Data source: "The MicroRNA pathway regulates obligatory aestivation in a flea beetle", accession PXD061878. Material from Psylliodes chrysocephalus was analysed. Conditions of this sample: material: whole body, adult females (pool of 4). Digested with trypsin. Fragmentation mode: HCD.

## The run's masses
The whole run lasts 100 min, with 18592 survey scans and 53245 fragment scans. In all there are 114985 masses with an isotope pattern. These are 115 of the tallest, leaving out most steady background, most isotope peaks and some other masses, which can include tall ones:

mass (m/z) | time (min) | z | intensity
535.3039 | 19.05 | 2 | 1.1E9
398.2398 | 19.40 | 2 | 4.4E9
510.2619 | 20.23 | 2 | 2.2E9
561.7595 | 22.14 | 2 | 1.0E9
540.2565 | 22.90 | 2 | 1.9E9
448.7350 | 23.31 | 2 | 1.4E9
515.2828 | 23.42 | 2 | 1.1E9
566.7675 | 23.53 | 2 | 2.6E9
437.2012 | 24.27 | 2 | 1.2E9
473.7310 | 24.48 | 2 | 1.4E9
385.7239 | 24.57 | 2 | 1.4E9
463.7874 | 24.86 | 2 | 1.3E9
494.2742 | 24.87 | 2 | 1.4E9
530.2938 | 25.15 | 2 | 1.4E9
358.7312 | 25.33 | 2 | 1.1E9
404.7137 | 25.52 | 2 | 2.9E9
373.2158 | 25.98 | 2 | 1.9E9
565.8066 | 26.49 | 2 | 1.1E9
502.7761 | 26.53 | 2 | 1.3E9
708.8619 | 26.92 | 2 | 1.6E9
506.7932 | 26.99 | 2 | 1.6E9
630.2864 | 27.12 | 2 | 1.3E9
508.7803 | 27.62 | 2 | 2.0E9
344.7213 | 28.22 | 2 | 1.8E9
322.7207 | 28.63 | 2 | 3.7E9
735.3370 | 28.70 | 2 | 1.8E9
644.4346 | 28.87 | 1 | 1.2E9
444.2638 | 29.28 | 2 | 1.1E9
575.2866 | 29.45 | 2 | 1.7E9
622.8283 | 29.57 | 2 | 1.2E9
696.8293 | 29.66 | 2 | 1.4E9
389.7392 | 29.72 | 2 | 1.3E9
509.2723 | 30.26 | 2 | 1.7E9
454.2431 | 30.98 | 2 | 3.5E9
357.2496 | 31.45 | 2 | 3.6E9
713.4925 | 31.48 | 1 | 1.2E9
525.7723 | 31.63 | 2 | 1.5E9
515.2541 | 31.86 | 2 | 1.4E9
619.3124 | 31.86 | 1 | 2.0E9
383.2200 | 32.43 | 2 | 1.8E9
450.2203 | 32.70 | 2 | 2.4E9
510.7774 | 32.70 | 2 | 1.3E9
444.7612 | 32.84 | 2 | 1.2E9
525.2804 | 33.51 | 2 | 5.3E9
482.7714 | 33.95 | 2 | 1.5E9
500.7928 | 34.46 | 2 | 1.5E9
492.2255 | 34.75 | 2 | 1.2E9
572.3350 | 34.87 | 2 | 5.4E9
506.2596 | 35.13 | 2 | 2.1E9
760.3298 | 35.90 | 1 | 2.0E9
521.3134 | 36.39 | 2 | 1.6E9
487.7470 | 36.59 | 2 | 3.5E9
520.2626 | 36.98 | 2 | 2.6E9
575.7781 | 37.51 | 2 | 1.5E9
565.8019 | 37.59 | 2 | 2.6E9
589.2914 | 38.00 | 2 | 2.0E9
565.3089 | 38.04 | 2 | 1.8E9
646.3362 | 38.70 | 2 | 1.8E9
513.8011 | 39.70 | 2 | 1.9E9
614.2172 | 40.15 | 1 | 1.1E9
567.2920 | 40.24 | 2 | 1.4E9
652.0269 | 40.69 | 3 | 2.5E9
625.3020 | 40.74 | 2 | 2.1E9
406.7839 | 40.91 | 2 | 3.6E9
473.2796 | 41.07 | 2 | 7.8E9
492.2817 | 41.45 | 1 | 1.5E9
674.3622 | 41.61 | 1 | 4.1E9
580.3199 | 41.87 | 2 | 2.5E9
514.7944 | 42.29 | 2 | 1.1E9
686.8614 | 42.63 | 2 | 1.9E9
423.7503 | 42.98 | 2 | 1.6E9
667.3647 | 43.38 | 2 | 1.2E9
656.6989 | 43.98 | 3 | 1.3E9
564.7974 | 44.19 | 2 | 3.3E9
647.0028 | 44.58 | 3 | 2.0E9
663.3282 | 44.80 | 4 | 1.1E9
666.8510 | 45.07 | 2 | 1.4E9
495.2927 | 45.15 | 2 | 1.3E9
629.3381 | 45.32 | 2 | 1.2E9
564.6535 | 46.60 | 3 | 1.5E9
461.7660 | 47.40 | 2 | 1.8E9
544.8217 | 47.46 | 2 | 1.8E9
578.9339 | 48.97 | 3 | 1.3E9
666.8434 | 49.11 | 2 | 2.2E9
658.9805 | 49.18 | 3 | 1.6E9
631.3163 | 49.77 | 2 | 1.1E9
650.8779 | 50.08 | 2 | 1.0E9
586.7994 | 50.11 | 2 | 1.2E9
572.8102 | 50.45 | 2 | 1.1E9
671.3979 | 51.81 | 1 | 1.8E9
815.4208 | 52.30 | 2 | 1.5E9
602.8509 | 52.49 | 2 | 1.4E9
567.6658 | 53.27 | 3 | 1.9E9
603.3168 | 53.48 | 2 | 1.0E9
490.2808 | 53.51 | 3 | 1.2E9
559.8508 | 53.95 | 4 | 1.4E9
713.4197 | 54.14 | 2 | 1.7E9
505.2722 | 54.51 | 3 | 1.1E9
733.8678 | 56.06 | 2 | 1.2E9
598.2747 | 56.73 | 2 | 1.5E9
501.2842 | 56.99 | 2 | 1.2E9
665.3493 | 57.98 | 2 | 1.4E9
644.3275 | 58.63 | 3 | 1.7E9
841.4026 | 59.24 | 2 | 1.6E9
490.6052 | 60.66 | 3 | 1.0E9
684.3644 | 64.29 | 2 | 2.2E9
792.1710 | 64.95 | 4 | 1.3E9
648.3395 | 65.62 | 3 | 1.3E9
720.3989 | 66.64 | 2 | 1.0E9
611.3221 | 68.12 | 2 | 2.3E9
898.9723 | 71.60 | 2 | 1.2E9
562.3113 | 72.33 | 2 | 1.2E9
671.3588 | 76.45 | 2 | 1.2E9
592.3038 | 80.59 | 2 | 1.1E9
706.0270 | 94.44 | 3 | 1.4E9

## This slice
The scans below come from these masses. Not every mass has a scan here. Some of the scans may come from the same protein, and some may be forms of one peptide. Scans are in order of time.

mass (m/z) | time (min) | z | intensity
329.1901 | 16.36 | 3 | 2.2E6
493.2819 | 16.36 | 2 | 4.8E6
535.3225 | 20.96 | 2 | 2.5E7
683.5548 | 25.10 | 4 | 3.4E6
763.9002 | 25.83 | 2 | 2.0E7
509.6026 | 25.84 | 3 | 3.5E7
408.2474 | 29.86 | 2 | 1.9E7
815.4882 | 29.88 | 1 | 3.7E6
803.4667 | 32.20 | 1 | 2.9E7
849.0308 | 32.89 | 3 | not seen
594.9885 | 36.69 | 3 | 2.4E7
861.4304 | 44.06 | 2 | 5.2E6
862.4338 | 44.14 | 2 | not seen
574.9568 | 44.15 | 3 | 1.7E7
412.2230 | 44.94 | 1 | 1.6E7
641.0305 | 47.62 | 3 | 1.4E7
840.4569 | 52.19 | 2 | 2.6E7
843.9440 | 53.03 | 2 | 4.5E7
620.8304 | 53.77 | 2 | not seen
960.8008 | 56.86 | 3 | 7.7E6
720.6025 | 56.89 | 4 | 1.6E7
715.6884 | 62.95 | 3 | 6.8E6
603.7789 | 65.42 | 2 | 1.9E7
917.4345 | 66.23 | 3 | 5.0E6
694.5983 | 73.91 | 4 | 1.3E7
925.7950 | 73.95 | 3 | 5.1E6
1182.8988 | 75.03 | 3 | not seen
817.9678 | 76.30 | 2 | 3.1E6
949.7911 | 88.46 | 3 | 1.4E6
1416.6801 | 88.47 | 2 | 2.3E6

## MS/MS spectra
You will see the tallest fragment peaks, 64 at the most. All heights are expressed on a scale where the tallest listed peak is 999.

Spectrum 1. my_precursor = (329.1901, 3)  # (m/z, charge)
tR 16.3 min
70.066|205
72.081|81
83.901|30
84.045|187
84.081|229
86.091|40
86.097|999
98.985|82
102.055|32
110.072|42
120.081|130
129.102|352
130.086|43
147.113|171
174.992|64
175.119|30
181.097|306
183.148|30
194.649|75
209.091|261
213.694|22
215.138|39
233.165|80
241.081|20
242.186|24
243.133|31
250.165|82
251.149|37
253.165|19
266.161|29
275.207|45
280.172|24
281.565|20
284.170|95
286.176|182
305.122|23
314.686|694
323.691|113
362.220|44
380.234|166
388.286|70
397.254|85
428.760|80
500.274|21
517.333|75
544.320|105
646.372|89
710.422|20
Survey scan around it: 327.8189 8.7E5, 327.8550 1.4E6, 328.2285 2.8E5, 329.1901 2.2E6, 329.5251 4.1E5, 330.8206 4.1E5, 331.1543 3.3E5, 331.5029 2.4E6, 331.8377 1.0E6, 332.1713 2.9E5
Proposed peptide: EPIEELKK
Certainty: firm, 99%
Other candidates: none close
Protein: Cysteine proteinase (PSYICH_LOCUS10992, A0A9P0D6J4)
Fragment assignments:
* 86.10 = L/I immonium
* 314.69 = y5-H2O++
* 129.10 = y1-H2O
* 209.09 = b2-H2O
* 84.08 = K-NH3 immonium
* 70.07 = P immonium
* 84.05 = E-H2O immonium
* 286.18 = y7+++
* 147.11 = y1
* 380.23 = y6++
* 323.69 = y5++
* 646.37 = y5
* 250.17 = y4-H2O++
* 428.76 = y7++
* 194.65 = y3++
* 517.33 = y4
* 275.21 = y2
* 130.09 = y1-NH3
* 215.14 = internal IE-CO
* 102.06 = a1
* 243.13 = internal IE
* 242.19 = internal LK
* 500.27 = internal EELK

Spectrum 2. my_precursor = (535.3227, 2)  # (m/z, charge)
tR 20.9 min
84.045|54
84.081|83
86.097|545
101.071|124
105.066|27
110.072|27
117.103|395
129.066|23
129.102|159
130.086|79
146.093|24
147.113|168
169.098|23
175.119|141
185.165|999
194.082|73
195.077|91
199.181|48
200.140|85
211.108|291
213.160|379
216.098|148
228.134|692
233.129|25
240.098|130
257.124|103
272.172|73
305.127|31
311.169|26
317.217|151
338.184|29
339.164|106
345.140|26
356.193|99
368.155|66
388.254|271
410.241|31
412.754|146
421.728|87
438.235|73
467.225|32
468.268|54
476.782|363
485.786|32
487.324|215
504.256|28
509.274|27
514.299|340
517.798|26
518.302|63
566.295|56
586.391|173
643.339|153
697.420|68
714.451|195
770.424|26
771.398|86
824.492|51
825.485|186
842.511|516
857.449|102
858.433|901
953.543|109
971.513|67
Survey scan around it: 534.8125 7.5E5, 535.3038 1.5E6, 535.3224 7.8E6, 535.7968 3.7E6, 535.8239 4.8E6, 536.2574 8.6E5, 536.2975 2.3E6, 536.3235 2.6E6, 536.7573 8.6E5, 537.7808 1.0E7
Proposed peptide: VQQQVVAGIK
Certainty: firm, 99%
Other candidates: none close
Protein: Cysteine proteinase (PSYICH_LOCUS10992, A0A9P0D6J4)
Fragment assignments:
* 228.13 = b2
* 86.10 = L/I immonium
* 842.51 = y8
* 211.11 = b2-NH3
* 388.25 = y4
* 487.32 = y5
* 714.45 = y7
* 825.49 = y8-NH3
* 586.39 = y6
* 147.11 = y1
* 129.10 = y1-H2O
* 317.22 = y3
* 101.07 = Q immonium
* 953.54 = y9-NH3
* 339.16 = b3-NH3
* 257.12 = internal QQ
* 356.19 = b3
* 200.14 = a2
* 84.08 = K-NH3 immonium
* 130.09 = y1-NH3
* 697.42 = y7-NH3
* 566.30 = b5-NH3
* 84.05 = Q-NH3 immonium
* 485.79 = y9++
* 467.23 = b4-NH3
* 338.18 = b3-H2O
* 129.07 = internal AG

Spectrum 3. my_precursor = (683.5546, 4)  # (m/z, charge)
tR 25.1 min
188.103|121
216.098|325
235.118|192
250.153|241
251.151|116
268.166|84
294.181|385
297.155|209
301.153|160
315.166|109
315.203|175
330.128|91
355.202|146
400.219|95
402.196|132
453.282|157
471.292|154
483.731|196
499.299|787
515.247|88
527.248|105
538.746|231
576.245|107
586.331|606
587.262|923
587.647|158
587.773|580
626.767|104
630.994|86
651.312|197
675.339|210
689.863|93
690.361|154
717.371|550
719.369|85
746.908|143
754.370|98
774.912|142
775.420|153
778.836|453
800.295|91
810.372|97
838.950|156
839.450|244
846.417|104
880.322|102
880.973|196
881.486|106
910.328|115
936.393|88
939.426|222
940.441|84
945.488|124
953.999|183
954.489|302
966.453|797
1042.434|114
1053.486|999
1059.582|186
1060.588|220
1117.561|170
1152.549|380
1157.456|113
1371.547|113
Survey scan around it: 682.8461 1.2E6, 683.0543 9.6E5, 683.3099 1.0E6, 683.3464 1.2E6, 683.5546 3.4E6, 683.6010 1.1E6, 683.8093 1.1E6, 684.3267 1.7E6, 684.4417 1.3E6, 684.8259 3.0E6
Proposed peptide: GKDVDLETC[Carbamidomethyl]GTHQDPHEQIC[Carbamidomethyl]DFK picked at isotope +2
Certainty: good, 90%
Other candidates: none close
Protein: Cysteine proteinase (PSYICH_LOCUS10992, A0A9P0D6J4)
Fragment assignments:
* 778.84 = b14++
* 294.18 = y2
* 538.75 = y8++
* 939.43 = y7
* 301.15 = b3
* 1042.43 = y17-H2O++
* 400.22 = b4
* 515.25 = b5
* 936.39 = y15++

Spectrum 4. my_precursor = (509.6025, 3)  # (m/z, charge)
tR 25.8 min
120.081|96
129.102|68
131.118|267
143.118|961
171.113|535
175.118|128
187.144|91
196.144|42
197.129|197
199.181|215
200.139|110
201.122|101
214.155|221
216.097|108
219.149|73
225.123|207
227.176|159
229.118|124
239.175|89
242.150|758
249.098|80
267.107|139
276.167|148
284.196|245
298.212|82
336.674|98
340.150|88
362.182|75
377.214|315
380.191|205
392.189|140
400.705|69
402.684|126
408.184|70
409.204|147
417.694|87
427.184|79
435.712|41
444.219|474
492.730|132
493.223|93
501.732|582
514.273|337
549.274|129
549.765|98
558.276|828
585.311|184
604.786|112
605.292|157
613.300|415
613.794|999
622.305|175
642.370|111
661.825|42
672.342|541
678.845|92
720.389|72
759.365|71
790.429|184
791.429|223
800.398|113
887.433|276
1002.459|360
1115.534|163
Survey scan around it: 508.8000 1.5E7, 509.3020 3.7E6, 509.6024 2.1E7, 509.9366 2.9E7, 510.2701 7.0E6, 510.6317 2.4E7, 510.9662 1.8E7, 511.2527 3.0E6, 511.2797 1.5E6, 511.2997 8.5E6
Proposed peptide: GLLQLDSQSAHTTR
Certainty: firm, 99%
Other candidates: none close
Protein: Cysteine proteinase (PSYICH_LOCUS10992, A0A9P0D6J4)
Fragment assignments:
* 613.79 = y11-NH3++
* 143.12 = a2
* 558.28 = y10++
* 242.15 = internal LQ
* 501.73 = y9++
* 672.34 = y6
* 171.11 = b2
* 444.22 = y8++
* 613.30 = y11-H2O++
* 1002.46 = y9
* 514.27 = y4
* 377.21 = y3
* 887.43 = y8
* 284.20 = b3
* 214.16 = internal LQ-CO
* 199.18 = internal LL-CO
* 585.31 = y5
* 622.31 = y11++
* 1115.53 = y10
* 227.18 = internal LL
* 276.17 = y2
* 392.19 = y7-NH3++
* 492.73 = y9-H2O++
* 549.27 = y10-H2O++
* 175.12 = y1
* 229.12 = internal LD
* 800.40 = y7
* 216.10 = internal SQ
* 201.12 = internal LD-CO
* 549.77 = y10-NH3++
* 336.67 = y6++
* 493.22 = y9-NH3++
* 678.85 = y12++
* 400.71 = y7++

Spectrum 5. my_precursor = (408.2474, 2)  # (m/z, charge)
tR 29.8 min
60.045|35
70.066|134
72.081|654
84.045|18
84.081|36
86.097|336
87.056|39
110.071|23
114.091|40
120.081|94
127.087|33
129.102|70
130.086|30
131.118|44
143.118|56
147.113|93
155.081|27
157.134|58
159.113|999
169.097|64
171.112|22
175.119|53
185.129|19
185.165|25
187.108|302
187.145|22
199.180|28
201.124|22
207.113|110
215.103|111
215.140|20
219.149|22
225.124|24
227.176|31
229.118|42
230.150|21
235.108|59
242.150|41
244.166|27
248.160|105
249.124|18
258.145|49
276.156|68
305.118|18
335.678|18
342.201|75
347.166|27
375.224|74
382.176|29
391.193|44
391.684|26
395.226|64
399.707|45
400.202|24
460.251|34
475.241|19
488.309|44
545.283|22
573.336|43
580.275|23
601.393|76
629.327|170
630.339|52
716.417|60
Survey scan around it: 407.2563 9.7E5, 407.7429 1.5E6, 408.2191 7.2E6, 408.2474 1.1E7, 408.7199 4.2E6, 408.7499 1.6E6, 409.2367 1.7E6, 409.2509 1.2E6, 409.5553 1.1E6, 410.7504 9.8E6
Proposed peptide: VDLLVEK
Certainty: firm, 99%
Other candidates: none close
Protein: Cysteine proteinase (PSYICH_LOCUS10992, A0A9P0D6J4)
Fragment assignments:
* 72.08 = V immonium
* 86.10 = L/I immonium
* 187.11 = a2
* 215.10 = b2
* 147.11 = y1
* 601.39 = y5
* 342.20 = internal DLL
* 375.22 = y3
* 129.10 = y1-H2O
* 276.16 = y2
* 716.42 = y6
* 258.15 = y2-H2O
* 488.31 = y4
* 84.08 = K-NH3 immonium
* 130.09 = y1-NH3
* 84.05 = E-H2O immonium

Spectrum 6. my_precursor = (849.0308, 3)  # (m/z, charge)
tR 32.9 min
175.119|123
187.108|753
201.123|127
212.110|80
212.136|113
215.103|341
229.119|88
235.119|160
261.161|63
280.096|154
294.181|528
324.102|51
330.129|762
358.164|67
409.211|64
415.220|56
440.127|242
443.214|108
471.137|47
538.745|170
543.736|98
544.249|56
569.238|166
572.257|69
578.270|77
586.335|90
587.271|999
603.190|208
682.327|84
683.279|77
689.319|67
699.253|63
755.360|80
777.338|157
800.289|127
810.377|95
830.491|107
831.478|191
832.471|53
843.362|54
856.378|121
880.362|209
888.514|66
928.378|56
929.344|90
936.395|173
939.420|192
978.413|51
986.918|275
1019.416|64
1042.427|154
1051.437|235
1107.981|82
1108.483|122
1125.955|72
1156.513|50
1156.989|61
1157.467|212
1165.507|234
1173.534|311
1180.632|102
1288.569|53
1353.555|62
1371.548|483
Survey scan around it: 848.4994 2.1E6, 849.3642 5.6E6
Proposed peptide: DVDLETC[Carbamidomethyl]GTHQDPHEQIC[Carbamidomethyl]DFK picked at isotope +1
Certainty: firm, 99%
Other candidates: none close
Protein: Cysteine proteinase (PSYICH_LOCUS10992, A0A9P0D6J4)
Fragment assignments:
* 587.27 = y9++
* 330.13 = b3
* 187.11 = a2
* 294.18 = y2
* 1371.55 = b12
* 215.10 = b2
* 1173.53 = y9
* 986.92 = y16++
* 1051.44 = y17++
* 939.42 = y7
* 936.40 = y15++
* 538.75 = y8++
* 569.24 = y4
* 235.12 = internal PH
* 777.34 = y12++
* 1042.43 = y17-H2O++
* 201.12 = internal DL-CO
* 1108.48 = y18++ isotope
* 856.38 = y14++
* 443.21 = b4
* 810.38 = y6
* 229.12 = internal DL
* 682.33 = y5
* 1107.98 = y18++
* 578.27 = y9-H2O++
* 1125.96 = b19++
* 572.26 = b5
* 409.21 = y3
* 1156.99 = y19-NH3++
* 415.22 = a4
* 1288.57 = y10
* 978.41 = y16-NH3++
* 1156.51 = y9-NH3

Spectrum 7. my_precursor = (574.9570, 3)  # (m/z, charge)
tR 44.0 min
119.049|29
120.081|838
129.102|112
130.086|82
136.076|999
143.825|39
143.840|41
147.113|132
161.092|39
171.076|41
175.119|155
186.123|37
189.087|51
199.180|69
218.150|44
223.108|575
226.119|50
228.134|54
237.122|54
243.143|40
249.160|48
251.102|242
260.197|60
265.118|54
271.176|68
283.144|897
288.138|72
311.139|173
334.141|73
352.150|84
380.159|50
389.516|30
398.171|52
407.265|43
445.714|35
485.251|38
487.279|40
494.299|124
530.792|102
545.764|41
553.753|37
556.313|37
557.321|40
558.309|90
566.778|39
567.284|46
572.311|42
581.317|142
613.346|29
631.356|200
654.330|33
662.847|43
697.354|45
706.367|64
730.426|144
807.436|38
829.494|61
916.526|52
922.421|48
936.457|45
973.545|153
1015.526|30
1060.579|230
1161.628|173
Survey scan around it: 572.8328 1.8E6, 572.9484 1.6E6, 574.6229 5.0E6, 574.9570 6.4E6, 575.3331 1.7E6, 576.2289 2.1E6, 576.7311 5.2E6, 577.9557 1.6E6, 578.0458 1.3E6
Proposed peptide: FYSYTSGSVVHSFLK picked at isotope +1
Certainty: firm, 99%
Other candidates: none close
Protein: Cysteine proteinase (PSYICH_LOCUS10992, A0A9P0D6J4)
Fragment assignments:
* 136.08 = Y immonium
* 283.14 = a2
* 120.08 = F immonium
* 223.11 = internal YS-CO
* 251.10 = internal YS
* 1060.58 = y10
* 631.36 = y5
* 311.14 = b2
* 1161.63 = y11
* 973.55 = y9
* 730.43 = y6
* 581.32 = y11++
* 147.11 = y1
* 494.30 = y4
* 129.10 = y1-H2O
* 530.79 = y10++
* 352.15 = internal SYT
* 130.09 = y1-NH3
* 334.14 = internal SYT-H2O
* 706.37 = y13++
* 829.49 = y7
* 260.20 = y2
* 237.12 = internal YT-CO
* 265.12 = internal YT
* 916.53 = y8
* 398.17 = b3
* 189.09 = internal TS
* 380.16 = b3-H2O
* 697.35 = y13-H2O++
* 407.27 = y3
* 662.85 = y12++
* 572.31 = y11-H2O++
* 171.08 = internal TS-H2O
* 487.28 = y9++
* 161.09 = internal TS-CO
* 485.25 = internal HSFL
* 654.33 = y12-NH3++
* 613.35 = y5-H2O

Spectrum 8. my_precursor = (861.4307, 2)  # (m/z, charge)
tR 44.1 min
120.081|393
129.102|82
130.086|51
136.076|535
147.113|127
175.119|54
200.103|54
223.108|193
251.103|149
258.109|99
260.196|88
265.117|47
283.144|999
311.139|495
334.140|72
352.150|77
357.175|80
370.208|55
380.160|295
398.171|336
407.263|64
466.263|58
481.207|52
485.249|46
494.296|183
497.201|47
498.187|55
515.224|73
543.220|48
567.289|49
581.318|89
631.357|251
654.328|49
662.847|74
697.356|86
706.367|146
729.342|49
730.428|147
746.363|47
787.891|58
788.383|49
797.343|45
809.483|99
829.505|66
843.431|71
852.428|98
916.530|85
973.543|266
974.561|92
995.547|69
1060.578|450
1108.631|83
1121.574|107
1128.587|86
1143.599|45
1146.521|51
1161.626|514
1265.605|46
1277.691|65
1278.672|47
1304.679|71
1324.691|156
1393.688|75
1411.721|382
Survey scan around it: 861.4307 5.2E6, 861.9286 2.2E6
Proposed peptide: FYSYTSGSVVHSFLK
Certainty: firm, 99%
Other candidates: none close
Protein: Cysteine proteinase (PSYICH_LOCUS10992, A0A9P0D6J4)
Fragment assignments:
* 283.14 = a2
* 136.08 = Y immonium
* 1161.63 = y11
* 311.14 = b2
* 1060.58 = y10
* 120.08 = F immonium
* 1411.72 = y13
* 398.17 = b3
* 380.16 = b3-H2O
* 973.54 = y9
* 631.36 = y5
* 223.11 = internal YS-CO
* 494.30 = y4
* 1324.69 = y12
* 251.10 = internal YS
* 730.43 = y6
* 706.37 = y13++
* 147.11 = y1
* 852.43 = prec-H2O++
* 581.32 = y11++
* 260.20 = y2
* 697.36 = y13-H2O++
* 916.53 = y8
* 129.10 = y1-H2O
* 352.15 = internal SYT
* 1393.69 = y13-H2O
* 662.85 = y12++
* 334.14 = internal SYT-H2O
* 829.51 = y7
* 407.26 = y3
* 787.89 = y14++
* 130.09 = y1-NH3
* 788.38 = b14++
* 654.33 = y12-NH3++
* 543.22 = b4-H2O
* 265.12 = internal YT
* 485.25 = internal HSFL
* 1143.60 = y11-H2O

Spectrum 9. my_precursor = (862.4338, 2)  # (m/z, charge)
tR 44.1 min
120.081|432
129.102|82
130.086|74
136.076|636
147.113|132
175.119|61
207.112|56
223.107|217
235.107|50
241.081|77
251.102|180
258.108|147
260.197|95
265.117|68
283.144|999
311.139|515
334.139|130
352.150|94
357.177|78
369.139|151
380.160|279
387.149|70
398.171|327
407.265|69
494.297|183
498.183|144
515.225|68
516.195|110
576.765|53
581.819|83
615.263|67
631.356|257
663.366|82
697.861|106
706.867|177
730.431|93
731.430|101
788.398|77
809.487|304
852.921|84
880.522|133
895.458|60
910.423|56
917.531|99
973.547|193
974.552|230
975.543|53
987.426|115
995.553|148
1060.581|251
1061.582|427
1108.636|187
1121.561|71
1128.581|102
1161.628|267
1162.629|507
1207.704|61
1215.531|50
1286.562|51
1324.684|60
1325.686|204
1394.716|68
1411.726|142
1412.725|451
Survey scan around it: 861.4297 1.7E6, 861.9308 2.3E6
Proposed peptide: FYSYTSGSVVHSFLK picked at isotope +2
Certainty: firm, 99%
Other candidates: none close
Protein: Cysteine proteinase (PSYICH_LOCUS10992, A0A9P0D6J4)
Fragment assignments:
* 283.14 = a2
* 136.08 = Y immonium
* 311.14 = b2
* 1162.63 = y11 isotope
* 1412.73 = y13 isotope
* 120.08 = F immonium
* 1061.58 = y10 isotope
* 398.17 = b3
* 380.16 = b3-H2O
* 1161.63 = y11
* 631.36 = y5
* 1060.58 = y10
* 974.55 = y9 isotope
* 223.11 = internal YS-CO
* 1325.69 = y12 isotope
* 973.55 = y9
* 494.30 = y4
* 251.10 = internal YS
* 1411.73 = y13
* 147.11 = y1
* 334.14 = internal SYT-H2O
* 731.43 = y6 isotope
* 260.20 = y2
* 352.15 = internal SYT
* 730.43 = y6
* 852.92 = prec-NH3++
* 129.10 = y1-H2O
* 130.09 = y1-NH3
* 407.27 = y3
* 265.12 = internal YT
* 1324.68 = y12
* 207.11 = internal SF-CO
* 235.11 = internal SF

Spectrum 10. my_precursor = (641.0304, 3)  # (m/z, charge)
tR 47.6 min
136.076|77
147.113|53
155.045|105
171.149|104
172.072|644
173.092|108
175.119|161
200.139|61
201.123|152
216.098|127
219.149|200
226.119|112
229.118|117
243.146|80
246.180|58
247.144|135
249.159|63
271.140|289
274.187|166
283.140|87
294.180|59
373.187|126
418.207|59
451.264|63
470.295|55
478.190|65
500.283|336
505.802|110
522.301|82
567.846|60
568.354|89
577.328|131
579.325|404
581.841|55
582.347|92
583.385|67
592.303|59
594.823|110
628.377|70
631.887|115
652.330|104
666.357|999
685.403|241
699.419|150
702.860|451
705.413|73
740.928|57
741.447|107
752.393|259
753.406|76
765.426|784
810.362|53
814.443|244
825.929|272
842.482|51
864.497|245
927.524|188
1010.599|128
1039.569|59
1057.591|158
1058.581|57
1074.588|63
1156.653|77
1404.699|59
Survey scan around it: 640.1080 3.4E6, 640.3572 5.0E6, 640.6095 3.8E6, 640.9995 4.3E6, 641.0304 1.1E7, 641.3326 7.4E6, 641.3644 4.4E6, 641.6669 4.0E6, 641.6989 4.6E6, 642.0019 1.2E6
Proposed peptide: IKEVLSATSQVVSGALYR
Certainty: firm, 99%
Other candidates: none close
Protein: Cysteine proteinase (PSYICH_LOCUS10992, A0A9P0D6J4)
Fragment assignments:
* 666.36 = y6
* 765.43 = y7
* 579.33 = y5
* 864.50 = y8
* 175.12 = y1
* 1057.59 = b10
* 216.10 = internal SGA
* 741.45 = b7
* 522.30 = y4
* 1156.65 = b11
* 136.08 = Y immonium
* 628.38 = b12++
* 583.39 = b5
* 451.26 = y3
* 1039.57 = b10-H2O
* 470.30 = b4
* 842.48 = b8
Another precursor seems to contribute: GNVFVTDNFLEGKPEVR (3+, m/z 641.00): b2 172.07, b3 271.14, y2 274.19, b4 418.21, y4 500.28, y6 685.40, y7 814.44, y8 927.52, y9 1074.59

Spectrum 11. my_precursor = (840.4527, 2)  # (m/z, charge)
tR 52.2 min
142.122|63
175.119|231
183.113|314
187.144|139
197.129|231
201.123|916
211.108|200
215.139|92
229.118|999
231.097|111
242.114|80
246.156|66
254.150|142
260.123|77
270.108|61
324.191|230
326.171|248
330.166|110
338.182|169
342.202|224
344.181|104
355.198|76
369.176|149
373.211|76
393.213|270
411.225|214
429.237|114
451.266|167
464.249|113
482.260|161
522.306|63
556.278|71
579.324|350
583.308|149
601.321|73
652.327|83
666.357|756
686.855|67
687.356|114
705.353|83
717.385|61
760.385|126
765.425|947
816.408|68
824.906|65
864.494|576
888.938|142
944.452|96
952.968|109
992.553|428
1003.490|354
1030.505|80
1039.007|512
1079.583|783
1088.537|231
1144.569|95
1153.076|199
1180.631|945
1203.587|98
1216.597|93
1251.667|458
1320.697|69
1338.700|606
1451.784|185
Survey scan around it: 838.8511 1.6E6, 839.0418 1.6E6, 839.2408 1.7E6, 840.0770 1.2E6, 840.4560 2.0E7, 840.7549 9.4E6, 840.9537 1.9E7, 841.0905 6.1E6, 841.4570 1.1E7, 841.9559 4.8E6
Compared with scan 10, the neutral mass is about 241.18 Da lighter. The peaks in common include that scan's y1, y3, y4, y5, y6, y7 and y8. Moved by the same mass: that scan's b4 to 229.12 (b2 here), b5 to 342.20 (b3 here), b10 to 816.41 (b8 here).
Proposed peptide: EVLSATSQVVSGALYR
Certainty: firm, 99%
Other candidates: none close
Protein: Cysteine proteinase (PSYICH_LOCUS10992, A0A9P0D6J4)
Fragment assignments:
* 229.12 = b2
* 765.43 = y7
* 1180.63 = y11
* 201.12 = a2
* 1079.58 = y10
* 666.36 = y6
* 1338.70 = y13
* 864.49 = y8
* 1251.67 = y12
* 992.55 = y9
* 579.32 = y5
* 175.12 = y1
* 324.19 = b3-H2O
* 342.20 = b3
* 411.23 = b4-H2O
* 211.11 = b2-H2O
* 1451.78 = y14
* 338.18 = y2
* 451.27 = y3
* 482.26 = b5-H2O
* 583.31 = b6-H2O
* 429.24 = b4
* 242.11 = internal SAT-H2O
* 260.12 = internal SAT
* 373.21 = internal LSAT
* 601.32 = b6
* 1320.70 = y13-H2O
* 816.41 = b8
* 522.31 = y4
* 717.39 = y14-H2O++

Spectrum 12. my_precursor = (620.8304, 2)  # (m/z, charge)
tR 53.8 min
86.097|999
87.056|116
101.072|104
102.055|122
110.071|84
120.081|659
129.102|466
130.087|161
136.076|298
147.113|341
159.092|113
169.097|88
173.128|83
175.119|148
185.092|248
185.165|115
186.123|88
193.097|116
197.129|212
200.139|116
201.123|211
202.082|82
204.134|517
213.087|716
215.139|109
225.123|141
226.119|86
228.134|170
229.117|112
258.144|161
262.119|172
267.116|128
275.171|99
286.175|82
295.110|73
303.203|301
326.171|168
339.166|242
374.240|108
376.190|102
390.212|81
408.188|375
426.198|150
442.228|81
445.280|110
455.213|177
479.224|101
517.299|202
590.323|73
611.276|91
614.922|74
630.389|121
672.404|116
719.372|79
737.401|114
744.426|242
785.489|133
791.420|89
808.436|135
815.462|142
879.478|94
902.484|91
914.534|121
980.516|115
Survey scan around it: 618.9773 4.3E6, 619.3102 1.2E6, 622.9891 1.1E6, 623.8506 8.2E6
Proposed peptide: [Gln->pyro-Glu]-QLNSANIDVVGK
Certainty: firm, 99%
Other candidates: none close
Protein: Cysteine proteinase (PSYICH_LOCUS10992, A0A9P0D6J4)
Fragment assignments:
* 86.10 = L/I immonium
* 204.13 = y2
* 129.10 = y1-H2O
* 408.19 = b4-H2O
* 147.11 = y1
* 303.20 = y3
* 339.17 = b3
* 744.43 = y7
* 197.13 = a2
* 517.30 = y5
* 130.09 = y1-NH3
* 426.20 = b4
* 815.46 = y8
* 225.12 = b2
* 87.06 = N immonium
* 101.07 = Q immonium
* 479.22 = b5-H2O
* 611.28 = b6
* 186.12 = y2-H2O
* 286.18 = y3-NH3
* 442.23 = internal NIDV

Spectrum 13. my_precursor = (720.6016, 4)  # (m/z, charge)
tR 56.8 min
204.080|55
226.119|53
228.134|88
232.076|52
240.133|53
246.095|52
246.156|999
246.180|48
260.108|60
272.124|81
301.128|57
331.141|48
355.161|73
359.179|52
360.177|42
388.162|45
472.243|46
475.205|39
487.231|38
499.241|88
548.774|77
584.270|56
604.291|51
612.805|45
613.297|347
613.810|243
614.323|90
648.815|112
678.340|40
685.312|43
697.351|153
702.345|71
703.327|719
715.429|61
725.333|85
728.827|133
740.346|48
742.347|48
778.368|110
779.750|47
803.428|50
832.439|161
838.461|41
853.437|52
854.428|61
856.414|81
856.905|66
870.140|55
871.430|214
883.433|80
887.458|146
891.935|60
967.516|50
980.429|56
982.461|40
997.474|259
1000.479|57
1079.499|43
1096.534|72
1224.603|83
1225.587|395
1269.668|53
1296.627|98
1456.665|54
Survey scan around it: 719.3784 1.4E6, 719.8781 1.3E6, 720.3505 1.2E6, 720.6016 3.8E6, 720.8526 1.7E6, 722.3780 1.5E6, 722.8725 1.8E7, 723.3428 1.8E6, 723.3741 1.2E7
Proposed peptide: KAPDGDIWNVAGVVC[Carbamidomethyl]APQEPHFDEVK picked at isotope +1
Certainty: firm, 99%
Other candidates: none close
Protein: Cysteine proteinase (PSYICH_LOCUS10992, A0A9P0D6J4)
Fragment assignments:
* 1225.59 = y10
* 613.30 = y10++
* 997.47 = b9
* 871.43 = y7
* 697.35 = b7
* 728.83 = y12++
* 648.82 = y11++
* 778.37 = y13++
* 1296.63 = y11
* 228.13 = internal VAG
* 499.24 = b9++
* 1224.60 = b12
* 856.41 = y15++
* 883.43 = b8
* 548.77 = b10++
* 355.16 = internal PQE
* 1096.53 = b10
* 260.11 = internal VC[Carbamidomethyl]
* 891.94 = y16++
* 1000.48 = y8
* 301.13 = internal WN
* 584.27 = b6
* 204.08 = internal C[Carbamidomethyl]A-CO
* 1456.67 = y12
* 226.12 = b5-H2O++
* 232.08 = internal C[Carbamidomethyl]A
* 604.29 = b12-NH3++
* 246.18 = y2
* 331.14 = internal VC[Carbamidomethyl]A
* 472.24 = y4-H2O
* 612.81 = b12++
* 982.46 = y8-H2O

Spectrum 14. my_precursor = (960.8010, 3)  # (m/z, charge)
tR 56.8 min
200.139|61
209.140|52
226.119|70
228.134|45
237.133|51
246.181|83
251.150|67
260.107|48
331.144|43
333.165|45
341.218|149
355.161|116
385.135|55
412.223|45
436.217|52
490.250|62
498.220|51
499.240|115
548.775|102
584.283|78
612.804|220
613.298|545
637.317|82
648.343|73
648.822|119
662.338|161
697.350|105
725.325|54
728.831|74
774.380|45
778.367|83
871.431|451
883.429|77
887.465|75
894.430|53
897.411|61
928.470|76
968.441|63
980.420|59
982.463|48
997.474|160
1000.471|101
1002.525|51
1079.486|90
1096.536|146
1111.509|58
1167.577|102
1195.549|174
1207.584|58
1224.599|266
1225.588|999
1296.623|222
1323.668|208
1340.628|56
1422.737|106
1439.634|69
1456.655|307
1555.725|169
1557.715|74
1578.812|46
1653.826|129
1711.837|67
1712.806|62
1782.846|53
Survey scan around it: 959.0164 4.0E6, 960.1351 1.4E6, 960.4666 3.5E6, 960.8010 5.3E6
Proposed peptide: KAPDGDIWNVAGVVC[Carbamidomethyl]APQEPHFDEVK picked at isotope +2
Certainty: firm, 99%
Other candidates: none close
Protein: Cysteine proteinase (PSYICH_LOCUS10992, A0A9P0D6J4)
Fragment assignments:
* 1225.59 = y10
* 613.30 = y10++
* 871.43 = y7
* 1456.66 = y12
* 1224.60 = b12
* 1296.62 = y11
* 612.80 = b12++
* 1323.67 = b13
* 1555.73 = y13
* 662.34 = b13++
* 997.47 = b9
* 1096.54 = b10
* 648.82 = y11++
* 355.16 = internal PQE
* 499.24 = b9++
* 1422.74 = b14
* 697.35 = b7
* 548.78 = b10++
* 1167.58 = b11
* 1000.47 = y8
* 246.18 = y2
* 778.37 = y13++
* 637.32 = y5
* 883.43 = b8
* 728.83 = y12++
* 226.12 = b5-H2O++
* 1439.63 = y12-NH3
* 490.25 = y4
* 200.14 = b2
* 1111.51 = y9-NH3
* 1207.58 = b12-NH3
* 385.14 = internal PDGD
* 725.33 = internal PHFDEV
* 1782.85 = y16
* 436.22 = y7++
* 498.22 = internal PDGDI
* 982.46 = y8-H2O
* 260.11 = internal VC[Carbamidomethyl]
* 412.22 = b4
* 774.38 = y6
* 228.13 = internal VAG
* 331.14 = internal VC[Carbamidomethyl]A

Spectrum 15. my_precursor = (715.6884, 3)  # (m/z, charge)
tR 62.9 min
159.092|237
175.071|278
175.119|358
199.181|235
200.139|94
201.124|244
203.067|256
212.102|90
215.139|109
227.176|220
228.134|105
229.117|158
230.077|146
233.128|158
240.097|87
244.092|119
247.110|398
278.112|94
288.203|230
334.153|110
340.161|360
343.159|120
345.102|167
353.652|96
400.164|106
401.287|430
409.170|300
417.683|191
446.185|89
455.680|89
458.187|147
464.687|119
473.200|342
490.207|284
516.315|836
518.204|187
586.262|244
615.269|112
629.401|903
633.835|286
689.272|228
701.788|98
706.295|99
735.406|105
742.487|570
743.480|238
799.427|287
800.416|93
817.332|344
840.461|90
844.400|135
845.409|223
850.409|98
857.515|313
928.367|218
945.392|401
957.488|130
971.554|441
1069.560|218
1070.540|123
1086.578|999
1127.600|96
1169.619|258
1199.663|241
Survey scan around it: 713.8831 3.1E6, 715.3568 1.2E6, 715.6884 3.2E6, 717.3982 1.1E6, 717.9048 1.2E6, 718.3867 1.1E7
Proposed peptide: DSDKNEQQIDNDLIDIIR picked at isotope +1
Certainty: firm, 99%
Other candidates: none close
Protein: Cysteine proteinase (PSYICH_LOCUS10992, A0A9P0D6J4)
Fragment assignments:
* 1086.58 = y9
* 629.40 = y5
* 516.32 = y4
* 742.49 = y6
* 971.55 = y8
* 401.29 = y3
* 945.39 = b8
* 175.12 = y1
* 817.33 = b7
* 473.20 = b8++
* 857.52 = y7
* 409.17 = b7++
* 175.07 = a2
* 203.07 = b2
* 201.12 = internal ID-CO
* 1199.66 = y10
* 199.18 = internal LI-CO
* 288.20 = y2
* 689.27 = b6
* 227.18 = internal LI
* 1069.56 = y9-NH3
* 928.37 = b8-NH3
* 345.10 = internal DND
* 229.12 = internal ID
* 458.19 = internal IDND
* 230.08 = internal DN
* 343.16 = internal IDN
* 464.69 = b8-NH3++
* 244.09 = internal NE
* 400.16 = b7-H2O++
* 701.79 = b12++
* 446.19 = b4

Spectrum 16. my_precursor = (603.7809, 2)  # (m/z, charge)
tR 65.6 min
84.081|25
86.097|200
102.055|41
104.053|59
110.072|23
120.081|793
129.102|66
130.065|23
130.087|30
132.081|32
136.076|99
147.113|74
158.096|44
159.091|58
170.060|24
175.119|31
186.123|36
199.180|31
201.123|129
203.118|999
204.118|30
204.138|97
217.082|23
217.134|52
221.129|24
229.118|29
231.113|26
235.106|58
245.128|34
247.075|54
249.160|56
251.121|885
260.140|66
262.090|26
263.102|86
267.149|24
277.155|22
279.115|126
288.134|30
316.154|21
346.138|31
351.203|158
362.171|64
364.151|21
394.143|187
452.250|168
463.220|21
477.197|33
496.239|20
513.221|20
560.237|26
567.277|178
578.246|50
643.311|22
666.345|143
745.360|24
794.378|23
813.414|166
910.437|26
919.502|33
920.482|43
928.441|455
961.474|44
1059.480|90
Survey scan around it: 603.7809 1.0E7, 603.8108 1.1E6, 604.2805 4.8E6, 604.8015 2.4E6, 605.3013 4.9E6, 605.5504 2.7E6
Proposed peptide: FMDFVDTFGK
Certainty: firm, 99%
Other candidates: none close
Protein: Cysteine proteinase (PSYICH_LOCUS10992, A0A9P0D6J4)
Fragment assignments:
* 251.12 = a2
* 120.08 = F immonium
* 928.44 = y8
* 394.14 = b3
* 567.28 = y5
* 452.25 = y4
* 813.41 = y7
* 351.20 = y3
* 666.35 = y6
* 279.12 = b2
* 1059.48 = y9
* 263.10 = internal DF
* 147.11 = y1
* 129.10 = y1-H2O
* 362.17 = internal DFV
* 104.05 = M immonium
* 235.11 = internal DF-CO
* 247.08 = internal MD
* 186.12 = y2-H2O
* 477.20 = internal DFVD
* 346.14 = internal DTF-H2O
* 130.09 = y1-NH3
* 910.44 = y8-H2O
* 84.08 = K-NH3 immonium
* 217.08 = internal DT
* 463.22 = internal FVDT
* 364.15 = internal DTF

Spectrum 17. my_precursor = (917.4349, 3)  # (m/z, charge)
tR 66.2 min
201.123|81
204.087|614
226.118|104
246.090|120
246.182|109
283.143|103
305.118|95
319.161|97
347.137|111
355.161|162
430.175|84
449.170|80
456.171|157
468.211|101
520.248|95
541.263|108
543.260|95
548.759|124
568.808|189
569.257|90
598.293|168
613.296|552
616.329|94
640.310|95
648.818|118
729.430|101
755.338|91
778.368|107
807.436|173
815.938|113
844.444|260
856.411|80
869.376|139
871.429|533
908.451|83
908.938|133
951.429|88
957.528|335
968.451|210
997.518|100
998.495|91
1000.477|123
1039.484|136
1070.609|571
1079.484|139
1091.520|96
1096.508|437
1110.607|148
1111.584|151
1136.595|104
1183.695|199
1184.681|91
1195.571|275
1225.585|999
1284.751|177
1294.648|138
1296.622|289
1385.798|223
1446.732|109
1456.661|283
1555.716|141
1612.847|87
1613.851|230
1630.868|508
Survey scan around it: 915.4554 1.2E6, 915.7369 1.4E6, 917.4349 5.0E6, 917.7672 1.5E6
Proposed peptide: APDGDIWNVAGVVC[Carbamidomethyl]APQEPHFDEVK
Certainty: good, 90%
Other candidates: PADGDIWNVAGVVC[Carbamidomethyl]APQEPHFDEVK - speculative, 10%
The peaks leave doubt about the order of one residue pair.
Protein: Cysteine proteinase (PSYICH_LOCUS10992, A0A9P0D6J4)
Fragment assignments, assuming the first:
* 1225.59 = y10
* 613.30 = y10++
* 871.43 = y7
* 1096.51 = b11
* 1296.62 = y11
* 1456.66 = y12
* 1195.57 = b12
* 968.45 = b9
* 355.16 = internal PQE
* 456.17 = b5
* 1555.72 = y13
* 869.38 = b8
* 1079.48 = b11-NH3
* 1294.65 = b13
* 1039.48 = b10
* 1000.48 = y8
* 648.82 = y11++
* 246.18 = y2
* 541.26 = a6
* 778.37 = y13++
* 226.12 = internal PQ
* 319.16 = y5++
* 1091.52 = y19++
* 640.31 = y11-NH3++
* 755.34 = b7
* 998.50 = y18++
* 569.26 = b6
* 951.43 = b9-NH3
* 856.41 = y15++

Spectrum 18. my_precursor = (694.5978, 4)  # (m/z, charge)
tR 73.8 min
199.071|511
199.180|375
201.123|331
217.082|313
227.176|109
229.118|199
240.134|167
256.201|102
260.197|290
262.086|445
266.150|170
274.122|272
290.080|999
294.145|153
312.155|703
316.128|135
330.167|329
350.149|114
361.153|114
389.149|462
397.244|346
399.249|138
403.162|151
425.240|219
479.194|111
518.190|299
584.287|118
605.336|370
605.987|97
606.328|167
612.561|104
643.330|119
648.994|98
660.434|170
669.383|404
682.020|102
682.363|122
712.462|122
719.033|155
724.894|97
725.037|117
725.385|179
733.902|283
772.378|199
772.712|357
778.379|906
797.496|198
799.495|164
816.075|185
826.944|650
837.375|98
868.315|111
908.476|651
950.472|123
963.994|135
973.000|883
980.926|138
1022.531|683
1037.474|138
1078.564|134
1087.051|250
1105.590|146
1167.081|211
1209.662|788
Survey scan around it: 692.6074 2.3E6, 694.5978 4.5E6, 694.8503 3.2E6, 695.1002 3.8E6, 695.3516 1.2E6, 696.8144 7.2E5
Proposed peptide: ESLIC[Carbamidomethyl]EVEYWEKPWEHSSLIIK
Certainty: firm, 99%
Other candidates: none close
Protein: Cysteine proteinase (PSYICH_LOCUS10992, A0A9P0D6J4)
Fragment assignments:
* 290.08 = internal C[Carbamidomethyl]E
* 778.38 = y18+++
* 973.00 = y15++
* 1209.66 = y10
* 312.16 = b3-H2O
* 1022.53 = y16++
* 908.48 = y14++
* 826.94 = y13++
* 199.07 = b2-H2O
* 389.15 = internal C[Carbamidomethyl]EV
* 262.09 = internal C[Carbamidomethyl]E-CO
* 669.38 = y11++
* 199.18 = internal LI-CO
* 605.34 = y10++
* 201.12 = internal SL
* 330.17 = b3
* 217.08 = b2
* 518.19 = internal C[Carbamidomethyl]EVE
* 260.20 = y2
* 733.90 = y12++
* 274.12 = internal IC[Carbamidomethyl]
* 1087.05 = y17++
* 425.24 = b4-H2O
* 229.12 = internal EV
* 797.50 = y7
* 816.08 = y19+++
* 725.39 = y12-NH3++
* 660.43 = y6
* 403.16 = internal IC[Carbamidomethyl]E
* 399.25 = y7++
* 316.13 = internal WE
* 963.99 = y15-H2O++
* 725.04 = y17+++
* 350.15 = internal YW
* 479.19 = internal EYW
* 227.18 = internal LI
* 682.02 = y16+++
* 648.99 = y15+++
* 605.99 = y14+++
* 724.89 = y12-H2O++

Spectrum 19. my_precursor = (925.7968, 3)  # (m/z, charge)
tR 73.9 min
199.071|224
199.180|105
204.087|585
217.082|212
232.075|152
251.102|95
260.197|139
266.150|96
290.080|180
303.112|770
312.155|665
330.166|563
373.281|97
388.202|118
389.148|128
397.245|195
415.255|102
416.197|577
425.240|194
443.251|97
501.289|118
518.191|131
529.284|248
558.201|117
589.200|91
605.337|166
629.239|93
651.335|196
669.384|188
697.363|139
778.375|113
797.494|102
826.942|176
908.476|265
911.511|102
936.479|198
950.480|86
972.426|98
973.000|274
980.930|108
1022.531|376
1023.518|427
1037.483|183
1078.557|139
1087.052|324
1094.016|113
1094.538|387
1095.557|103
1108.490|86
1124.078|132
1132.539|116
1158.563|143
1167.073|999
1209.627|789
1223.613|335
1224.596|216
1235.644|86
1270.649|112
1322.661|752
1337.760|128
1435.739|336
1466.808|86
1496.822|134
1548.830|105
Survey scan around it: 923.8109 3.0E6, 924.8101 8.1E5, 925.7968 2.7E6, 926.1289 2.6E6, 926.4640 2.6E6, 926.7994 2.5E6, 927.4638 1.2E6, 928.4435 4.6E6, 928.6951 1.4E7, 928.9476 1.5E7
The same neutral mass as scan 18, at another charge and at about the same time. Recurring here: that scan's y7, y10++, y11++, y13++, y14++, y15++, y16++ and y17++.
Proposed peptide: ESLIC[Carbamidomethyl]EVEYWEKPWEHSSLIIK
Certainty: firm, 99%
Other candidates: none close
Protein: Cysteine proteinase (PSYICH_LOCUS10992, A0A9P0D6J4)
Fragment assignments:
* 1167.07 = y18++
* 312.16 = b3-H2O
* 330.17 = b3
* 1022.53 = y16++
* 1223.61 = y19++
* 1087.05 = y17++
* 973.00 = y15++
* 908.48 = y14++
* 199.07 = b2-H2O
* 217.08 = b2
* 425.24 = b4-H2O
* 669.38 = y11++
* 290.08 = internal C[Carbamidomethyl]E
* 826.94 = y13++
* 605.34 = y10++
* 1158.56 = y18-NH3++
* 260.20 = y2
* 518.19 = internal C[Carbamidomethyl]EVE
* 389.15 = internal C[Carbamidomethyl]EV
* 1337.76 = y11
* 415.26 = a4
* 797.49 = y7
* 373.28 = y3
* 443.25 = b4
* 1466.81 = y12

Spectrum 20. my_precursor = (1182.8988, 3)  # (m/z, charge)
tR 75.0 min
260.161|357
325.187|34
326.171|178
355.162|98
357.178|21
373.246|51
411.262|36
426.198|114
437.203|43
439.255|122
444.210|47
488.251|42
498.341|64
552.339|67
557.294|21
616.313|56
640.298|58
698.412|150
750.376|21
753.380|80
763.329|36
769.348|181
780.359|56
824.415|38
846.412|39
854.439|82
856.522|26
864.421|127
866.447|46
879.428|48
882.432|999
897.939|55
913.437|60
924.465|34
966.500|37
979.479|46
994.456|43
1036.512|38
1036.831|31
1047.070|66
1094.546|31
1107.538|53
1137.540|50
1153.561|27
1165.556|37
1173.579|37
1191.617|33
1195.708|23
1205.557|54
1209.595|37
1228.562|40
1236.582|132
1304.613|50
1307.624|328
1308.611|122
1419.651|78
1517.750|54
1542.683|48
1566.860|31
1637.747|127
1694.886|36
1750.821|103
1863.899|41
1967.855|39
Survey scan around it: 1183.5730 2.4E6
Proposed peptide: HSLSTNEIPQEAPINYYEVDYAGQEPEVIIQ
Certainty: good, 90%
Other candidates: none close
Protein: Cysteine proteinase (PSYICH_LOCUS10992, A0A9P0D6J4)
Fragment assignments:
* 882.43 = b8
* 260.16 = y2
* 1307.62 = b12
* 769.35 = b7
* 326.17 = internal PEV
* 698.41 = y6
* 1236.58 = b11
* 864.42 = b8-H2O
* 439.26 = internal PEVI
* 426.20 = internal PQEA
* 355.16 = internal PQE
* 854.44 = a8
* 552.34 = internal PEVII
* 640.30 = b6
* 780.36 = internal PINYYE
* 897.94 = b16++
* 1517.75 = b14
* 1107.54 = b10
* 373.25 = y3
* 979.48 = b9
* 488.25 = internal PINY
* 325.19 = internal PIN
* 357.18 = internal NEI
* 750.38 = b14-H2O++

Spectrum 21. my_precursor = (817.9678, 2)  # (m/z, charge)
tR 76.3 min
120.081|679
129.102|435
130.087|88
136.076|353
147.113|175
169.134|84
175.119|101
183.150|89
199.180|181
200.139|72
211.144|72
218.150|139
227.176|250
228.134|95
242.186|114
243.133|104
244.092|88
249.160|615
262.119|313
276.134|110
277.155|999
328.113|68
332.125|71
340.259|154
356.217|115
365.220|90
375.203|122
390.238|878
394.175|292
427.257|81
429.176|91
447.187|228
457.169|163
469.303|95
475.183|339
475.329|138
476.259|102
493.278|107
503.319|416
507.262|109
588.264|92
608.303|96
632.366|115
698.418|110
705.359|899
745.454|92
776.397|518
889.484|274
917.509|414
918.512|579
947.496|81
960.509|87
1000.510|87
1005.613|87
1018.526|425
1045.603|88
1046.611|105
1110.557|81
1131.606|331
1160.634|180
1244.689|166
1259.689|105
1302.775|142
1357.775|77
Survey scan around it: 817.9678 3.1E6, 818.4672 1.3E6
Proposed peptide: YILLIEIAPTIC[Carbamidomethyl]SK picked at isotope +1
Certainty: firm, 99%
Other candidates: none close
Protein: Cysteine proteinase (PSYICH_LOCUS10992, A0A9P0D6J4)
Fragment assignments:
* 277.16 = b2
* 705.36 = y6
* 390.24 = b3
* 249.16 = a2
* 776.40 = y7
* 129.10 = y1-H2O
* 1018.53 = y9
* 503.32 = b4
* 136.08 = Y immonium
* 1131.61 = y10
* 394.18 = y3
* 889.48 = y8
* 227.18 = internal IL
* 199.18 = internal IL-CO
* 147.11 = y1
* 1244.69 = y11
* 340.26 = internal ILL
* 475.33 = a4
* 356.22 = internal LIE
* 507.26 = y4
* 243.13 = internal IE
* 608.30 = y5
* 469.30 = internal LLIE
* 745.45 = b6
* 130.09 = y1-NH3
* 1000.51 = y9-H2O
* 427.26 = internal IEIA
* 1357.78 = y12

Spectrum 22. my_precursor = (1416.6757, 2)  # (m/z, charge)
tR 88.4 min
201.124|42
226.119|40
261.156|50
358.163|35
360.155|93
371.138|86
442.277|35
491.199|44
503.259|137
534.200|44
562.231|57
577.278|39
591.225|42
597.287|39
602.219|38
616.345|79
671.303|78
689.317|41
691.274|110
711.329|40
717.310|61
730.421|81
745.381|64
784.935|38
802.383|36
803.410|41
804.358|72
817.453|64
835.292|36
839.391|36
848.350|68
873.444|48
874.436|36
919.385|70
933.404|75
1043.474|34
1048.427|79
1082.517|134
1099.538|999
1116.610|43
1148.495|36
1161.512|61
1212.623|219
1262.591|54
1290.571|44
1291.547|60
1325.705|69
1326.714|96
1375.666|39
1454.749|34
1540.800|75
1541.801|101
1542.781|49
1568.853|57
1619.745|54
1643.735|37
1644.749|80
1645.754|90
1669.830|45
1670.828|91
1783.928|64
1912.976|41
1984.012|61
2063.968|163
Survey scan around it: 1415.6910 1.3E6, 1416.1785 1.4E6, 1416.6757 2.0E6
Proposed peptide: DLEPDFMAELESQ[Deamidated]IIPEQELNQNK picked at isotope +1
Certainty: good, 85%
Other candidates: none close
Protein: Cysteine proteinase (PSYICH_LOCUS10992, A0A9P0D6J4)
Fragment assignments:
* 1099.54 = y9
* 1212.62 = y10
* 503.26 = y4
* 1082.52 = y9-NH3
* 691.27 = internal PDFMAE
* 1541.80 = y13
* 1326.71 = y11 isotope
* 360.16 = internal PDF
* 1670.83 = y14
* 616.35 = y5
* 1048.43 = b9
* 919.39 = b8
* 1325.71 = y11
* 848.35 = b7
* 745.38 = y6
* 1783.93 = y15
* 1161.51 = b10
* 717.31 = b6
* 1984.01 = y17
* 562.23 = internal PDFMA
* 1619.75 = b14
* 261.16 = y2
* 873.44 = y7
* 1290.57 = b11
* 491.20 = internal PDFM
* 201.12 = a2
* 689.32 = a6
* 1912.98 = y16
* 711.33 = internal PEQELN
* 597.29 = internal PEQEL
* 358.16 = b3
* 1454.75 = y12

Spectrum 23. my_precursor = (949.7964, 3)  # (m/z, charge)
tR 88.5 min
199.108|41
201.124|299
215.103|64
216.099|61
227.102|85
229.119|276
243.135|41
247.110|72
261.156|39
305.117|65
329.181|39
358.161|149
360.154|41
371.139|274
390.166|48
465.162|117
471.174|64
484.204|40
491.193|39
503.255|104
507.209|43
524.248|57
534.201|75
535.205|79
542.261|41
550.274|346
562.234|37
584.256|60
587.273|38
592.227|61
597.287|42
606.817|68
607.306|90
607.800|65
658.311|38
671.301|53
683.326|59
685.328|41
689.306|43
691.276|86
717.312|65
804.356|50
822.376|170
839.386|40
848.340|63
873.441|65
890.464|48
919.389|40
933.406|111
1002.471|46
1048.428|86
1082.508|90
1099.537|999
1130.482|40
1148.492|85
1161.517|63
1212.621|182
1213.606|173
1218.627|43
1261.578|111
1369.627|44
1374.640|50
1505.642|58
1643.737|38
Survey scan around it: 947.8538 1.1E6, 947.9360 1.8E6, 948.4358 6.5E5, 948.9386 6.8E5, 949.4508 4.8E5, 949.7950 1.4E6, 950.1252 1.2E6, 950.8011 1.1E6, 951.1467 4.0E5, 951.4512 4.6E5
Proposed peptide: DLEPDFM[Oxidation]AELESQIIPEQELNQNK picked at isotope +1
Certainty: good, 90%
Other candidates: none close
Protein: Cysteine proteinase (PSYICH_LOCUS10992, A0A9P0D6J4)
Fragment assignments:
* 1099.54 = y9
* 550.27 = y9++
* 201.12 = a2
* 229.12 = b2
* 1212.62 = y10
* 358.16 = b3
* 503.26 = y4
* 1082.51 = y9-NH3
* 227.10 = internal EP
* 606.82 = y10++
* 873.44 = y7
* 717.31 = b6
* 216.10 = internal SQ
* 1002.47 = y8
* 597.29 = internal PEQEL
* 360.15 = internal PDF
* 199.11 = internal EP-CO
* 243.14 = internal LE
* 484.20 = internal PEQE
* 329.18 = internal SQI
* 261.16 = y2

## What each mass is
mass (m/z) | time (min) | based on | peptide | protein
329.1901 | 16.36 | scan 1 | EPIEELKK | Cysteine proteinase (A0A9P0D6J4)
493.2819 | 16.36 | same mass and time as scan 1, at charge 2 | EPIEELKK | Cysteine proteinase (A0A9P0D6J4)
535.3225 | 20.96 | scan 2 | VQQQVVAGIK | Cysteine proteinase (A0A9P0D6J4)
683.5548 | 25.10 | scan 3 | GKDVDLETC[Carbamidomethyl]GTHQDPHEQIC[Carbamidomethyl]DFK picked at isotope +2 | Cysteine proteinase (A0A9P0D6J4)
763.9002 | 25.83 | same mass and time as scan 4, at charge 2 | GLLQLDSQSAHTTR | Cysteine proteinase (A0A9P0D6J4)
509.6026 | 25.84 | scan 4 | GLLQLDSQSAHTTR | Cysteine proteinase (A0A9P0D6J4)
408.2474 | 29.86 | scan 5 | VDLLVEK | Cysteine proteinase (A0A9P0D6J4)
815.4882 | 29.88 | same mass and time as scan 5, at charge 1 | VDLLVEK | Cysteine proteinase (A0A9P0D6J4)
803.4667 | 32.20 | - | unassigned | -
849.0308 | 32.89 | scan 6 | DVDLETC[Carbamidomethyl]GTHQDPHEQIC[Carbamidomethyl]DFK picked at isotope +1 | Cysteine proteinase (A0A9P0D6J4)
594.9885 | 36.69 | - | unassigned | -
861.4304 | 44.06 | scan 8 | FYSYTSGSVVHSFLK | Cysteine proteinase (A0A9P0D6J4)
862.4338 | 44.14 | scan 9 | FYSYTSGSVVHSFLK picked at isotope +2 | Cysteine proteinase (A0A9P0D6J4)
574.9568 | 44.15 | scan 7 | FYSYTSGSVVHSFLK picked at isotope +1 | Cysteine proteinase (A0A9P0D6J4)
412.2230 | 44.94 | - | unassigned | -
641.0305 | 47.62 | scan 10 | IKEVLSATSQVVSGALYR | Cysteine proteinase (A0A9P0D6J4)
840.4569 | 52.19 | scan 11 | EVLSATSQVVSGALYR | Cysteine proteinase (A0A9P0D6J4)
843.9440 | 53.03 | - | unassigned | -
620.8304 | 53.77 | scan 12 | [Gln->pyro-Glu]-QLNSANIDVVGK | Cysteine proteinase (A0A9P0D6J4)
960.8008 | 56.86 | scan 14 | KAPDGDIWNVAGVVC[Carbamidomethyl]APQEPHFDEVK picked at isotope +2 | Cysteine proteinase (A0A9P0D6J4)
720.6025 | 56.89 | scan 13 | KAPDGDIWNVAGVVC[Carbamidomethyl]APQEPHFDEVK picked at isotope +1 | Cysteine proteinase (A0A9P0D6J4)
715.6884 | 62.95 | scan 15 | DSDKNEQQIDNDLIDIIR picked at isotope +1 | Cysteine proteinase (A0A9P0D6J4)
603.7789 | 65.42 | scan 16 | FMDFVDTFGK | Cysteine proteinase (A0A9P0D6J4)
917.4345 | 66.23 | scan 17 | APDGDIWNVAGVVC[Carbamidomethyl]APQEPHFDEVK | Cysteine proteinase (A0A9P0D6J4)
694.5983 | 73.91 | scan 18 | ESLIC[Carbamidomethyl]EVEYWEKPWEHSSLIIK | Cysteine proteinase (A0A9P0D6J4)
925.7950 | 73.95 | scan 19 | ESLIC[Carbamidomethyl]EVEYWEKPWEHSSLIIK | Cysteine proteinase (A0A9P0D6J4)
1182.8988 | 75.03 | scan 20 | HSLSTNEIPQEAPINYYEVDYAGQEPEVIIQ | Cysteine proteinase (A0A9P0D6J4)
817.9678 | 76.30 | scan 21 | YILLIEIAPTIC[Carbamidomethyl]SK picked at isotope +1 | Cysteine proteinase (A0A9P0D6J4)
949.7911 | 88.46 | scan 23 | DLEPDFM[Oxidation]AELESQIIPEQELNQNK picked at isotope +1 | Cysteine proteinase (A0A9P0D6J4)
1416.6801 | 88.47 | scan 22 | DLEPDFMAELESQ[Deamidated]IIPEQELNQNK picked at isotope +1 | Cysteine proteinase (A0A9P0D6J4)

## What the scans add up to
- Scans 1, 2, 3, 4, 5, 6, 7, 8, 9, 10, 11, 12, 13, 14, 15, 16, 17, 18, 19, 20, 21, 22 and 23: 18 peptides of Cysteine proteinase (PSYICH_LOCUS10992, A0A9P0D6J4). These scans cover residues 49-63, 94-119, 128-135, 195-218, 232-253, 278-332, 420-437, 439-450, 462-468, 525-538, 541-558, 571-593 and 635-644 of its 939 residues.